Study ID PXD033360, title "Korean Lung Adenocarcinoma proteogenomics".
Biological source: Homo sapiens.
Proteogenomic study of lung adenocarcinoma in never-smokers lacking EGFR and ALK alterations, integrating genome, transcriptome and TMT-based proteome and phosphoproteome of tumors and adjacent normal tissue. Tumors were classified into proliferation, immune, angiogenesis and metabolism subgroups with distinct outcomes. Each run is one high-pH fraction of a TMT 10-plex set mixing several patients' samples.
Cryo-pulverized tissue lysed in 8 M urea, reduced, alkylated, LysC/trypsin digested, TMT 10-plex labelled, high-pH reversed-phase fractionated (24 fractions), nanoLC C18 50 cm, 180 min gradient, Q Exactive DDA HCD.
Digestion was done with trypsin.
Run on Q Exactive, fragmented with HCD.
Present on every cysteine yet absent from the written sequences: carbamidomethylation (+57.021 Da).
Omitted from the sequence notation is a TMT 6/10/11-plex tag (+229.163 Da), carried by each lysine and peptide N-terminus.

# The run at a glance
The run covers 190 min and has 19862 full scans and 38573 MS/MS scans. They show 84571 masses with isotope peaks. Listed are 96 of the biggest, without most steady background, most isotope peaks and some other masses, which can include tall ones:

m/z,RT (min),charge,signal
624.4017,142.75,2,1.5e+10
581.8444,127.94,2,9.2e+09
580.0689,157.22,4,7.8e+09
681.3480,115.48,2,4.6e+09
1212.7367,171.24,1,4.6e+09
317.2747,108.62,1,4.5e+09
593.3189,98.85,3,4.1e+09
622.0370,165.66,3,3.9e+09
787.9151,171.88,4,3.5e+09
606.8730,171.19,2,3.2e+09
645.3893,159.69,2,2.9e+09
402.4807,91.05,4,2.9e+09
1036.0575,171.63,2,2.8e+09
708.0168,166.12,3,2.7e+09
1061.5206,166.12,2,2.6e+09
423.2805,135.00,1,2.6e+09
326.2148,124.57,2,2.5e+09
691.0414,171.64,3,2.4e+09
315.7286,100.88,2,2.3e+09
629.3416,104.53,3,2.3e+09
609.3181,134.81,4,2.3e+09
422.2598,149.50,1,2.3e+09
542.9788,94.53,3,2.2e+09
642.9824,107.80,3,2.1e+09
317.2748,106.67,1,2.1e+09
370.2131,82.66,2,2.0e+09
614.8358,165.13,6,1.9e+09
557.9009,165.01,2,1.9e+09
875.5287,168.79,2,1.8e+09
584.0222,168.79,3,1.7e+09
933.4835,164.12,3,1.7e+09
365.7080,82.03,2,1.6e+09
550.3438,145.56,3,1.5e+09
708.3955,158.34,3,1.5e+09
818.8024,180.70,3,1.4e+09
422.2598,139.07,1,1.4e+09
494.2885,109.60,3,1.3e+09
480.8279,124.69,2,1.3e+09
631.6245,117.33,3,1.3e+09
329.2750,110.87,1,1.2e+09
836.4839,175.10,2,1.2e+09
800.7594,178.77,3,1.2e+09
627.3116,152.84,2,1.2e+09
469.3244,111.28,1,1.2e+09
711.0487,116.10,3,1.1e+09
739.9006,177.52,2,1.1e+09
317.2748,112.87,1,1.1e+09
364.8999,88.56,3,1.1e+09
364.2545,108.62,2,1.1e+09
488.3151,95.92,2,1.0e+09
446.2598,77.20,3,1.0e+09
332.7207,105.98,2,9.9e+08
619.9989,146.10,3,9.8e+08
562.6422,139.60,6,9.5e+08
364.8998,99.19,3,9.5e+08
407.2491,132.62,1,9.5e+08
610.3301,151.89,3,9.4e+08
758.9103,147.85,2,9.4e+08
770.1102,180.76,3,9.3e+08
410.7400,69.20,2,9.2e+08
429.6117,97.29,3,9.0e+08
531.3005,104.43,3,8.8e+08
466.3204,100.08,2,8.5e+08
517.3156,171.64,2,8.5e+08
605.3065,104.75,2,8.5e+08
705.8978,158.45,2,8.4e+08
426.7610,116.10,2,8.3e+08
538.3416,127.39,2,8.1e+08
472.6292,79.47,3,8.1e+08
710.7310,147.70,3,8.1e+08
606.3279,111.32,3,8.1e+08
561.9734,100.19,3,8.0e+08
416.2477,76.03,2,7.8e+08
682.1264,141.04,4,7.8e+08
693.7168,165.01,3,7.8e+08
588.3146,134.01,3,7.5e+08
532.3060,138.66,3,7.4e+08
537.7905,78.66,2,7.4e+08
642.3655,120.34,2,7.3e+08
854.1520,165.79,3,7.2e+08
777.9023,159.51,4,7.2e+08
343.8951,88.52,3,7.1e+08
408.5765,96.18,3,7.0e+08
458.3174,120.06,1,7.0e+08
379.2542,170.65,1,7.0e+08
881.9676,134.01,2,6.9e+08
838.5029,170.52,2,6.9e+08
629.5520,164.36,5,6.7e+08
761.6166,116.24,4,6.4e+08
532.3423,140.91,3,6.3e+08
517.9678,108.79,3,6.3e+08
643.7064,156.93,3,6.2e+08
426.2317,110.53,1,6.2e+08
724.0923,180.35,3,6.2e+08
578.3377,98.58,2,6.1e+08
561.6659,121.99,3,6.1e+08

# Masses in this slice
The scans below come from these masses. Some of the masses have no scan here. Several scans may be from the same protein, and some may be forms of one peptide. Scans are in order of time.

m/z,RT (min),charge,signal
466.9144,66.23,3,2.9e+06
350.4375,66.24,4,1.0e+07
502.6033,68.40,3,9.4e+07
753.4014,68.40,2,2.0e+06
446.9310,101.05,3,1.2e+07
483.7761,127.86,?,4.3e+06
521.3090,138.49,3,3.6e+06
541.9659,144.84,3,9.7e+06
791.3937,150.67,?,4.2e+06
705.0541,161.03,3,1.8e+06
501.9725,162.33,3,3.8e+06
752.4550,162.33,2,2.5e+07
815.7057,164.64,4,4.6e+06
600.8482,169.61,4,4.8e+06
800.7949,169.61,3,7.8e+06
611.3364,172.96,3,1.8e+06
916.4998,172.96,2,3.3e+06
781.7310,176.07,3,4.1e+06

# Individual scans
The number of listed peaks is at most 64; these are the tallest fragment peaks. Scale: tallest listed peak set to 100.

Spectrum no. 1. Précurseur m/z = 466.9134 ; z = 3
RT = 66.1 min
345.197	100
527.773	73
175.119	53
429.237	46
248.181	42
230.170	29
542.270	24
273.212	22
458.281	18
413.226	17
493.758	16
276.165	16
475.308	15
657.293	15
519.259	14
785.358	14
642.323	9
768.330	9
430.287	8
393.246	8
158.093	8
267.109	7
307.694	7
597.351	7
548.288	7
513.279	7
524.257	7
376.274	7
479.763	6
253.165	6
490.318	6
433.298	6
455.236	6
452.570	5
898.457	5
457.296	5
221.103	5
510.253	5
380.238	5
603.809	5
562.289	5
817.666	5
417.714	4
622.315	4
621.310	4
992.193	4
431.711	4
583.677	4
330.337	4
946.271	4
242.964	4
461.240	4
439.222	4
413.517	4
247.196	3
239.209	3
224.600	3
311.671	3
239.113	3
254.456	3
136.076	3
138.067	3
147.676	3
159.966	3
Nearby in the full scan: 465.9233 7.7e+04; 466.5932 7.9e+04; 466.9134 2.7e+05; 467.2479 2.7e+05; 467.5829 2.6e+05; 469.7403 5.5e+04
Interpreted peaks: {"175.12": "y1 +R", "276.17": "y2 +T", "413.23": "y3 +H", "542.27": "y4 +E", "657.29": "y5 +D", "785.36": "y6 +Q", "527.77": "y8++ +LR", "345.20": "b1 +D", "458.28": "b2 +L", "307.69": "b3++ +R", "429.24": "b5++ +QD", "493.76": "b6++ +E", "562.29": "b7++ +H", "158.09": "y1-NH3", "524.26": "y4-H2O", "768.33": "y6-NH3", "519.26": "y8-NH3++", "597.35": "b3-NH3", "603.81": "b8-H2O++", "430.29": "a2", "461.24": "precursor-NH3+++", "221.10": "internal HT-H2O", "239.11": "internal HT", "267.11": "internal EH", "513.28": "internal LRQD", "230.17": "whole tag"}
Best match: DLRQDEHTR (prob. 99%)
Source protein: Rho-related GTP-binding protein RhoC (RHOC, P08134)

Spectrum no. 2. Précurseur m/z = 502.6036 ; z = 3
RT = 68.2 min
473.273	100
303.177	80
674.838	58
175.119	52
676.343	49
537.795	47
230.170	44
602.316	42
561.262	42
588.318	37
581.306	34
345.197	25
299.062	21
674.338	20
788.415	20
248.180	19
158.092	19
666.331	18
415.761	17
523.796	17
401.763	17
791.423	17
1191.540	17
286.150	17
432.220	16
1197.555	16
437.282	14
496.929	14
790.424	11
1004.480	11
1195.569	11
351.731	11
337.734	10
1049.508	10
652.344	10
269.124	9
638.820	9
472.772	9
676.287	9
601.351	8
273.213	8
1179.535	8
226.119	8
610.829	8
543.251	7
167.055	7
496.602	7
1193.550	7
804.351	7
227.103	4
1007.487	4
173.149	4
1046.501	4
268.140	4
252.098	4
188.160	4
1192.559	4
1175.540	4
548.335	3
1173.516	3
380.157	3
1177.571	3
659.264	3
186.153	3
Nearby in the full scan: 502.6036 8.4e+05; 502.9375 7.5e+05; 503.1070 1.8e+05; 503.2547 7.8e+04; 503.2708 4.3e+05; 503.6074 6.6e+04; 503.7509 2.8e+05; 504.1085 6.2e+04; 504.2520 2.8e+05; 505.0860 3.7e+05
Interpreted peaks: {"175.12": "y1 +R", "303.18": "y2 +Q", "432.22": "y3 +E", "561.26": "y4 +E", "676.29": "y5 +D", "804.35": "y6 +Q", "581.31": "y7++ +K", "345.20": "b1 +D", "351.73": "b2++ +K", "415.76": "b3++ +Q", "473.27": "b4++ +D", "537.80": "b5++ +E", "602.32": "b6++ +E", "158.09": "y1-NH3", "286.15": "y2-NH3", "543.25": "y4-H2O", "659.26": "y5-NH3", "496.60": "precursor-H2O+++", "496.93": "precursor-NH3+++", "601.35": "internal KQD", "230.17": "whole tag"}
Best match: DKQDEEQR (prob. 99%)
Source protein: Calreticulin (CALR, P27797)

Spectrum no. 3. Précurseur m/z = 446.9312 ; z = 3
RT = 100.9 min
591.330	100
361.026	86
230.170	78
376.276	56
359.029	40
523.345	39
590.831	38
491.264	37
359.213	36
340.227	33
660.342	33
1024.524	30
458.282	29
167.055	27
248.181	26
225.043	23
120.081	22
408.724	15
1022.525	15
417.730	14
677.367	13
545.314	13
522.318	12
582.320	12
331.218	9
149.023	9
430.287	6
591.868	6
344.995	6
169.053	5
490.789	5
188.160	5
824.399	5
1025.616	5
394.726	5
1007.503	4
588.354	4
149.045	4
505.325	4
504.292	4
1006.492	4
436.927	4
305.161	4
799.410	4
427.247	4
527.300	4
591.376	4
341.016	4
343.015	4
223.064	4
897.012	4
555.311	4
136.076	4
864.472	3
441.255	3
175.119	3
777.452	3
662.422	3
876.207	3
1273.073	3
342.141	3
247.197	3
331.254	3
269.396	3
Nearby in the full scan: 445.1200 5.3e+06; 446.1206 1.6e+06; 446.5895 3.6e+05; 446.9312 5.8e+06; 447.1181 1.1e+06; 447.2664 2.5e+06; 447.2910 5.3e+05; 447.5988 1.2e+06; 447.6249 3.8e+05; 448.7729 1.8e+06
Interpreted peaks: {"376.28": "y1 +K", "523.35": "y2 +F", "340.23": "y3++ +R", "441.26": "y5++ +SD", "490.79": "y6++ +V", "359.21": "b1 +E", "458.28": "b2 +V", "545.31": "b3 +S", "660.34": "b4 +D", "408.72": "b5++ +R", "662.42": "y3-NH3", "777.45": "y4-NH3", "864.47": "y5-NH3", "527.30": "b3-H2O", "799.41": "b5-NH3", "331.22": "a1", "430.29": "a2", "120.08": "F immonium", "230.17": "whole tag"}
Best match: EVSDRFK (prob. 98%)
Source protein: Calpain-9 (CAPN9, O14815)

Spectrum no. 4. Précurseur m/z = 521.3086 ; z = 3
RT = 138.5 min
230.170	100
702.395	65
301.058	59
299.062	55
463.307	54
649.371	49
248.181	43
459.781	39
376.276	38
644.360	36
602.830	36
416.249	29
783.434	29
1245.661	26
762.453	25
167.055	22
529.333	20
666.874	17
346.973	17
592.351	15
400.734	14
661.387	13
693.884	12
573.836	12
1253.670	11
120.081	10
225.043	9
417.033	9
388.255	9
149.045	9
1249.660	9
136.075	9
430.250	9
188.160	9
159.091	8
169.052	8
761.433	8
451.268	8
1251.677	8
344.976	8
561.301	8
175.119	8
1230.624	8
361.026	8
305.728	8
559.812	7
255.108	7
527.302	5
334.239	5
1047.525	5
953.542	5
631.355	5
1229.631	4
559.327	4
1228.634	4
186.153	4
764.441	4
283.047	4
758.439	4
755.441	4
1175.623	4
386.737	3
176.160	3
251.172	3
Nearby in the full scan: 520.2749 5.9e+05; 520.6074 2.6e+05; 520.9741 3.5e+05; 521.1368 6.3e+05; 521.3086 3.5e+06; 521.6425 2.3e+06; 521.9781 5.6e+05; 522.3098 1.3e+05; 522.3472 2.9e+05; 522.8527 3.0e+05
Interpreted peaks: {"376.28": "y1 +K", "463.31": "y2 +S", "592.35": "y3 +E", "649.37": "y4 +G", "762.45": "y5 +L", "459.78": "y6++ +R", "573.84": "y8++ +LD", "416.25": "b1 +W", "529.33": "b2 +L", "644.36": "b3 +D", "400.73": "b4++ +R", "631.36": "y4-H2O", "451.27": "y6-NH3++", "783.43": "b4-NH3", "953.54": "b6-NH3", "388.26": "a1", "159.09": "W immonium", "230.17": "whole tag"}
Best match: WLDRLGESK (prob. 99%)
Source protein: Methionine aminopeptidase 2 (METAP2, P50579)

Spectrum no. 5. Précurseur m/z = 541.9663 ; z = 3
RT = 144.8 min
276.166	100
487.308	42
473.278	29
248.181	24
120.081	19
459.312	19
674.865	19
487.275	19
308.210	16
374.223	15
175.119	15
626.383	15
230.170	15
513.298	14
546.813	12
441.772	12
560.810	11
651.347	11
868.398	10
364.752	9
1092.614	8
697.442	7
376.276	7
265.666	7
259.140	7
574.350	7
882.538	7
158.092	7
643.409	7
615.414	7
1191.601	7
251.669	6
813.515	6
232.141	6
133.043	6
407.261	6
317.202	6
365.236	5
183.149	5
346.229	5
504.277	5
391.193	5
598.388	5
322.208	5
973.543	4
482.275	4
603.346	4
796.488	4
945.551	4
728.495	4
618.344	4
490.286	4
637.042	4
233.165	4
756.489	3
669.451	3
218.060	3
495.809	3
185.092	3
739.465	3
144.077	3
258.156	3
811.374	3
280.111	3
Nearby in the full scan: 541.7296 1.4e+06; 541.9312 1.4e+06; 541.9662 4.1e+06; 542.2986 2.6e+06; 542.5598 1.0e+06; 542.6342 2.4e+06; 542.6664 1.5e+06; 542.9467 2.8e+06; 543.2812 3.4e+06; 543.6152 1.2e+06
Interpreted peaks: {"175.12": "y1 +R", "276.17": "y2 +T", "391.19": "y3 +D", "504.28": "y4 +I", "651.35": "y5 +F", "811.37": "y6 +C", "868.40": "y7 +G", "265.67": "b3++ +RGS", "643.41": "b4 +L", "322.21": "b4++", "756.49": "b5 +L", "813.52": "b6 +G", "407.26": "b6++", "973.54": "b7 +C", "487.28": "b7++", "560.81": "b8++ +F", "674.87": "b10++ +ID", "158.09": "y1-NH3", "258.16": "y2-H2O", "259.14": "y2-NH3", "513.30": "b3-NH3", "626.38": "b4-NH3", "739.47": "b5-NH3", "796.49": "b6-NH3", "615.41": "a4", "728.50": "a5", "945.55": "a7", "218.06": "internal GC", "120.08": "F immonium", "133.04": "C(cam) immonium", "230.17": "whole tag"}
Best match: RGSLLGCFIDTR (prob. 99%)
Source protein: Calpain-9 (CAPN9, O14815)

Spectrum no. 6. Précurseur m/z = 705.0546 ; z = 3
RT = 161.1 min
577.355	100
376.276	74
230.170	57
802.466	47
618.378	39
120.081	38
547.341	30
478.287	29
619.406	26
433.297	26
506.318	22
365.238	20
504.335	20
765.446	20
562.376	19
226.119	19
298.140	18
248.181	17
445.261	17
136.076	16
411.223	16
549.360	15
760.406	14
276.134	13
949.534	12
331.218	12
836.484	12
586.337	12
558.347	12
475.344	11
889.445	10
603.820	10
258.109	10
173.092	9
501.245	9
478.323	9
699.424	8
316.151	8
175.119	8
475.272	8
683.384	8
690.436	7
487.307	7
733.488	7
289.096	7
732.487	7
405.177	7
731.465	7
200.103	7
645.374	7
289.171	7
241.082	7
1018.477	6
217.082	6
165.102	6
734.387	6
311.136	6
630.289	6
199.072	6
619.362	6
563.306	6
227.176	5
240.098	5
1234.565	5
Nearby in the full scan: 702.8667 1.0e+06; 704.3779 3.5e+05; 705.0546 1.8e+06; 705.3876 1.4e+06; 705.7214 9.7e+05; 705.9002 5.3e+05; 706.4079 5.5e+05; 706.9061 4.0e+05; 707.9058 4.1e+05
Interpreted peaks: {"376.28": "y1 +K", "433.30": "y2 +G", "547.34": "y3 +N", "618.38": "y4 +A", "765.45": "y5 +F", "836.48": "y6 +A", "331.22": "b1 +T", "478.29": "b2 +F", "577.36": "b3 +V", "802.47": "b5 +PQ", "949.53": "b6 +F", "549.36": "a3", "226.12": "internal PQ", "240.10": "internal QE-H2O", "258.11": "internal QE", "276.13": "internal QF", "405.18": "internal FQE", "501.25": "internal PQFQ", "630.29": "internal PQFQE", "120.08": "F immonium", "230.17": "whole tag"}
Best match: TFVPQFQEAAFANGK (prob. 99%)
Source protein: BRISC and BRCA1-A complex member 2 (BABAM2, Q9NXR7)

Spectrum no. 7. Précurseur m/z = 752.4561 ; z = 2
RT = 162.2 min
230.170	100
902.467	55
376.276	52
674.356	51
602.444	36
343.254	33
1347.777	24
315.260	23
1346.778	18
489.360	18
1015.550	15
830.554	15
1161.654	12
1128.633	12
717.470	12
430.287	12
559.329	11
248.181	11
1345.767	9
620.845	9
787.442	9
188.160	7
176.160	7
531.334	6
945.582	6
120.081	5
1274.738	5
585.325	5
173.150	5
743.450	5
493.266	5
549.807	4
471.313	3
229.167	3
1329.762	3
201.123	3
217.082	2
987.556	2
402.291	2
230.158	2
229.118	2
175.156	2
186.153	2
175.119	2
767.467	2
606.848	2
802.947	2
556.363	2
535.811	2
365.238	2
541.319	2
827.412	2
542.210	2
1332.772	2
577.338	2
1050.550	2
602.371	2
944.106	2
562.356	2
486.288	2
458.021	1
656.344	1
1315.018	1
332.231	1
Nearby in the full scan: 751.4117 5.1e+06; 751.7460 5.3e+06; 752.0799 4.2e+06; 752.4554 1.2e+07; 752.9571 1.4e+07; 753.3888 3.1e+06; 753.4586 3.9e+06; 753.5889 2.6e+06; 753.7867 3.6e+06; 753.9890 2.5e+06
Interpreted peaks: {"376.28": "y1 +K", "489.36": "y2 +L", "602.44": "y3 +L", "717.47": "y4 +D", "830.55": "y5 +I", "945.58": "y6 +D", "1161.65": "y8 +SE", "343.25": "b1 +L", "430.29": "b2 +S", "559.33": "b3 +E", "674.36": "b4 +D", "787.44": "b5 +I", "902.47": "b6 +D", "1015.55": "b7 +L", "1128.63": "b8 +L", "541.32": "b3-H2O", "656.34": "b4-H2O", "315.26": "a1", "402.29": "a2", "531.33": "a3", "987.56": "a7", "743.45": "precursor-H2O++", "201.12": "internal DI-CO", "217.08": "internal SE", "229.12": "internal DI", "230.17": "whole tag"}
Best match: LSEDIDLLK (prob. 99%)
Source protein: Centromere/kinetochore protein zw10 homolog (ZW10, O43264)

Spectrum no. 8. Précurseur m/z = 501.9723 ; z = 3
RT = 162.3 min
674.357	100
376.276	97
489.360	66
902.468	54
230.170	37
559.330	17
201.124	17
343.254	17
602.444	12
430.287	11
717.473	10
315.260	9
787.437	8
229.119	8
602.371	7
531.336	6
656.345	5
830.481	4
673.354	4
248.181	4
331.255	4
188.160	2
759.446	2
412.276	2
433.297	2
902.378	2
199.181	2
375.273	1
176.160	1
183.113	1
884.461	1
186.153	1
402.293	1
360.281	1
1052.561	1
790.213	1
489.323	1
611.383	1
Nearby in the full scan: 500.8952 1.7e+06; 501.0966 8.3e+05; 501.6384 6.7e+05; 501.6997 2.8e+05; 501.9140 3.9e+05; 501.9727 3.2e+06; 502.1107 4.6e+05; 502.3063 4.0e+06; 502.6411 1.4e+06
Same neutral mass as scan 7, in a different charge state and at about the same time. The peaks in common include scan 7's b3, b4, b5, b6, y1, y2, y3 and y4.
Interpreted peaks: {"376.28": "y1 +K", "489.36": "y2 +L", "602.44": "y3 +L", "717.47": "y4 +D", "343.25": "b1 +L", "430.29": "b2 +S", "559.33": "b3 +E", "674.36": "b4 +D", "787.44": "b5 +I", "902.47": "b6 +D", "412.28": "b2-H2O", "656.35": "b4-H2O", "884.46": "b6-H2O", "315.26": "a1", "402.29": "a2", "531.34": "a3", "759.45": "a5", "201.12": "internal DI-CO", "229.12": "internal DI", "230.17": "whole tag"}
Best match: LSEDIDLLK (prob. 99%)
Source protein: Centromere/kinetochore protein zw10 homolog (ZW10, O43264)

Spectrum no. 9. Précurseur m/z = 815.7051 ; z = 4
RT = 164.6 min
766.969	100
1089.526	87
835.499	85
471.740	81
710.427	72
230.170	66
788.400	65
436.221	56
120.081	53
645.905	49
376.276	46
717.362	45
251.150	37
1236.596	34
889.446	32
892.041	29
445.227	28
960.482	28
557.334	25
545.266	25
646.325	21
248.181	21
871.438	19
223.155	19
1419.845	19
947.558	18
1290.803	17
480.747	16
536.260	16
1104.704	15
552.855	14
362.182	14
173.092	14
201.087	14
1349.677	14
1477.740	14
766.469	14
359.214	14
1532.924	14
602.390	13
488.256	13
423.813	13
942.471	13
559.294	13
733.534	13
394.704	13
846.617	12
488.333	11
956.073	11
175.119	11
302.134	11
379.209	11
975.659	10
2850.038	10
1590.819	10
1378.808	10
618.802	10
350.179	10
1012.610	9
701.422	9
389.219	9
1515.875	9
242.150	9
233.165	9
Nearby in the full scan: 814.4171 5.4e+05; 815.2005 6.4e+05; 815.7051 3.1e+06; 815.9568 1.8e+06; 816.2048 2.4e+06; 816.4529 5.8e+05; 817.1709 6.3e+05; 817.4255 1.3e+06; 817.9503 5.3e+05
Interpreted peaks: {"376.28": "y1 +K", "733.53": "y2 +K", "846.62": "y3 +L", "423.81": "y3++", "975.66": "y4 +E", "488.33": "y4++", "1104.70": "y5 +E", "552.86": "y5++", "602.39": "y6++ +V", "1290.80": "y7 +S", "645.91": "y7++", "1419.85": "y8 +E", "710.43": "y8++", "1532.92": "y9 +L", "766.97": "y9++", "835.50": "y10++ +H", "557.33": "y10+++", "892.04": "y11++ +L", "956.07": "y12++ +Q", "1012.61": "y13++ +L", "359.21": "b1 +E", "488.26": "b2 +E", "559.29": "b3 +A", "646.33": "b4 +S", "717.36": "b5 +A", "788.40": "b6 +A", "889.45": "b7 +T", "960.48": "b8 +A", "1089.53": "b9 +E", "1236.60": "b10 +F", "1349.68": "b11 +L", "1477.74": "b12 +Q", "1590.82": "b13 +L", "701.42": "y8-H2O++", "947.56": "y12-NH3++", "871.44": "b7-H2O", "942.47": "b8-H2O", "173.09": "internal AT", "201.09": "internal EA", "223.16": "internal LH-CO", "242.15": "internal LQ", "251.15": "internal LH", "302.13": "internal TAE", "379.21": "internal QLH", "389.22": "internal FLQ", "120.08": "F immonium", "230.17": "whole tag"}
Best match: EEASAATAEFLQLHLESVEELKK (prob. 99%)
Source protein: Syntaxin-17 (STX17, P56962)

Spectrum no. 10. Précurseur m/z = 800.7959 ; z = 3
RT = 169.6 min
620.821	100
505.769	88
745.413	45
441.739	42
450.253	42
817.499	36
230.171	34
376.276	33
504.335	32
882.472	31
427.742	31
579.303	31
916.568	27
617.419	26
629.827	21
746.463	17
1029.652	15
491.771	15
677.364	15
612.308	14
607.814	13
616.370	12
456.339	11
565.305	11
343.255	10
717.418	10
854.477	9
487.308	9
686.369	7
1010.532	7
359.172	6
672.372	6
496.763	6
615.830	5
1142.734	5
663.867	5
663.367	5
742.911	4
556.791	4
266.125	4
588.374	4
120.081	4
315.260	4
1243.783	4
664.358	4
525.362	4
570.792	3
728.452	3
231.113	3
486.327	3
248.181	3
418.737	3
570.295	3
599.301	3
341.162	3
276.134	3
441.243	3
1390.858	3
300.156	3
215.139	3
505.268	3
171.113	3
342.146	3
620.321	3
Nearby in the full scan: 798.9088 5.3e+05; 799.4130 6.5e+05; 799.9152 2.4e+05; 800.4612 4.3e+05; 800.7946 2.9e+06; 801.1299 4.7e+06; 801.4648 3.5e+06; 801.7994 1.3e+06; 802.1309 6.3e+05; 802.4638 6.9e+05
Interpreted peaks: {"376.28": "y1 +K", "504.34": "y2 +Q", "617.42": "y3 +L", "746.46": "y4 +E", "817.50": "y5 +A", "916.57": "y6 +V", "1029.65": "y7 +I", "1142.73": "y8 +I", "1243.78": "y9 +T", "1390.86": "y10 +F", "343.26": "b1 +L", "456.34": "b2 +L", "616.37": "b3 +C", "745.41": "b4 +E", "882.47": "b5 +H", "441.74": "b5++", "1010.53": "b6 +Q", "505.77": "b6++", "579.30": "b7++ +F", "629.83": "b8++ +T", "686.37": "b9++ +I", "742.91": "b10++ +I", "486.33": "y2-H2O", "487.31": "y2-NH3", "728.45": "y4-H2O", "496.76": "b6-H2O++", "570.30": "b7-H2O++", "570.79": "b7-NH3++", "620.82": "b8-H2O++", "677.36": "b9-H2O++", "315.26": "a1", "588.37": "a3", "717.42": "a4", "854.48": "a5", "171.11": "internal VA", "215.14": "internal TI", "266.13": "internal HQ", "276.13": "internal QF", "300.16": "internal VAE", "120.08": "F immonium", "230.17": "whole tag"}
Best match: LLCEHQFTIIVAELQK (prob. 99%)
Source protein: Nuclear pore complex protein Nup155 (NUP155, O75694)

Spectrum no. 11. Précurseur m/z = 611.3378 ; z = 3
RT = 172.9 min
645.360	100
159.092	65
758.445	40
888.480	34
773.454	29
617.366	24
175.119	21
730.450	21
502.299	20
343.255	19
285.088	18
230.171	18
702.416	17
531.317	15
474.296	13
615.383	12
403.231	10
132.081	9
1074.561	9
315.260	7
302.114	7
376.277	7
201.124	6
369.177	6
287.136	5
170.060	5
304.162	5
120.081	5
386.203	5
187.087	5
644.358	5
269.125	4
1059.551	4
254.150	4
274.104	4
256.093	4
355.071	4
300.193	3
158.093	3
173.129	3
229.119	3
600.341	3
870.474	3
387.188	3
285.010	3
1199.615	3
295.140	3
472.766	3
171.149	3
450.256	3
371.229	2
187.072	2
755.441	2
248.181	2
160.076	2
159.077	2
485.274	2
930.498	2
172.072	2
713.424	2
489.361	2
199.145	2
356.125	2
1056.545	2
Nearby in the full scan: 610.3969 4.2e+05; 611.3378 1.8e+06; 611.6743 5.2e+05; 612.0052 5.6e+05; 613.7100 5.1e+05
Interpreted peaks: {"175.12": "y1 +R", "304.16": "y2 +E", "403.23": "y3 +V", "502.30": "y4 +V", "615.38": "y5 +L", "702.42": "y6 +S", "773.45": "y7 +A", "888.48": "y8 +D", "1074.56": "y9 +W", "343.26": "b1 +I", "474.30": "b2 +M", "531.32": "b3 +G", "645.36": "b4 +N", "758.45": "b5 +I", "1059.55": "b7 +WD", "158.09": "y1-NH3", "287.14": "y2-NH3", "386.20": "y3-NH3", "485.27": "y4-NH3", "755.44": "y7-H2O", "870.47": "y8-H2O", "1056.55": "y9-H2O", "1199.62": "b9-H2O", "315.26": "a1", "617.37": "a4", "730.45": "a5", "159.08": "internal AS", "171.15": "internal VV-CO", "172.07": "internal GN", "173.13": "internal SL-CO", "187.07": "internal DA", "199.15": "internal VV", "201.12": "internal SL", "229.12": "internal VE", "256.09": "internal DAS-H2O", "274.10": "internal DAS", "300.19": "internal SLV", "302.11": "internal WD", "371.23": "internal ASLV", "387.19": "internal DASL", "159.09": "W immonium", "230.17": "whole tag"}
Best match: IMGNIWDASLVVER (prob. 99%)
Source protein: Nuclear pore complex protein Nup155 (NUP155, O75694)

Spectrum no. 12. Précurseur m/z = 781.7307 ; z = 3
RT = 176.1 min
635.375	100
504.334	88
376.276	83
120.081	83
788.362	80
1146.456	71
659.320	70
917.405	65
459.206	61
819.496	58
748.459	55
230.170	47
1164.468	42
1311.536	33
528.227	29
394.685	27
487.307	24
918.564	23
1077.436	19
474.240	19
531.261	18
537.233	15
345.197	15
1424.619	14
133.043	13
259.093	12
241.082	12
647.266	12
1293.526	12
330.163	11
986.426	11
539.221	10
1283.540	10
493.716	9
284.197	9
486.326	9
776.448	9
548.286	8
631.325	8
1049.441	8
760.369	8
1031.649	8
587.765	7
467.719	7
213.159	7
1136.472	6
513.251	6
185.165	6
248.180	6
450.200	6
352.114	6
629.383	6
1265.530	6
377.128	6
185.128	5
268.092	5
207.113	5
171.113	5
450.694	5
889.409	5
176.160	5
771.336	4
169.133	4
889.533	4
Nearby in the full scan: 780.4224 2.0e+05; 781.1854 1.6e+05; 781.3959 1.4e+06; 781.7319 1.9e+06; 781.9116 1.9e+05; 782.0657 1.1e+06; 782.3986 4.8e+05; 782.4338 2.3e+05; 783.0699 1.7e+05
Interpreted peaks: {"376.28": "y1 +K", "504.33": "y2 +Q", "635.38": "y3 +M", "748.46": "y4 +L", "819.50": "y5 +A", "918.56": "y6 +V", "1031.65": "y7 +L", "345.20": "b1 +D", "474.24": "b2 +E", "531.26": "b3 +G", "659.32": "b4 +Q", "788.36": "b5 +E", "917.41": "b6 +E", "1077.44": "b7 +C", "1164.47": "b8 +S", "1311.54": "b9 +F", "1424.62": "b10 +L", "486.33": "y2-H2O", "487.31": "y2-NH3", "513.25": "b3-H2O", "771.34": "b5-NH3", "1146.46": "b8-H2O", "1293.53": "b9-H2O", "631.33": "a4", "760.37": "a5", "889.41": "a6", "1049.44": "a7", "1136.47": "a8", "1283.54": "a9", "171.11": "internal VA", "185.13": "internal AL", "185.17": "internal LV-CO", "213.16": "internal LV", "241.08": "internal EE-H2O", "259.09": "internal EE", "284.20": "internal LVA", "120.08": "F immonium", "133.04": "C(cam) immonium", "230.17": "whole tag"}
Best match: DEGQEECSFLVALMQK via the M+1 peak (prob. 99%)
Source protein: Calpain-9 (CAPN9, O14815)

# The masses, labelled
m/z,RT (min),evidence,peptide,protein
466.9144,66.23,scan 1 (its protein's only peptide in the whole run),DLRQDEHTR,RHOC (rests on one peptide)
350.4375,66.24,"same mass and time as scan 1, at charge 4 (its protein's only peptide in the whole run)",DLRQDEHTR,RHOC (rests on one peptide)
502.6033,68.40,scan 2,DKQDEEQR,CALR
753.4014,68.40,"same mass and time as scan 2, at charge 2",DKQDEEQR,CALR
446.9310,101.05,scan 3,EVSDRFK,CAPN9
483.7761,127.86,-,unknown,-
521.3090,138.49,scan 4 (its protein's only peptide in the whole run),WLDRLGESK,METAP2 (rests on one peptide)
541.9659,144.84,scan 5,RGSLLGCFIDTR,CAPN9
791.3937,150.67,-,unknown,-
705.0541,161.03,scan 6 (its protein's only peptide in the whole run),TFVPQFQEAAFANGK,BABAM2 (rests on one peptide)
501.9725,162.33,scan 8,LSEDIDLLK,ZW10
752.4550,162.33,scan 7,LSEDIDLLK,ZW10
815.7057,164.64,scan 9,EEASAATAEFLQLHLESVEELKK,STX17
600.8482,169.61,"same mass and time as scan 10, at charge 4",LLCEHQFTIIVAELQK,NUP155
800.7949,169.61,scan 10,LLCEHQFTIIVAELQK,NUP155
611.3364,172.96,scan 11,IMGNIWDASLVVER,NUP155
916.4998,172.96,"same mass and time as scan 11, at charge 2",IMGNIWDASLVVER,NUP155
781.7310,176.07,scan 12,DEGQEECSFLVALMQK via the M+1 peak,CAPN9

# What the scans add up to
- Scans 3, 5 and 12: 3 peptides of Calpain-9 (CAPN9, O14815). These scans cover residues 226-237, 388-403 and 454-460 of its 690 residues.
- Scans 10 and 11: 2 peptides of Nuclear pore complex protein Nup155 (NUP155, O75694). These scans cover residues 673-686 and 797-812 of its 1391 residues.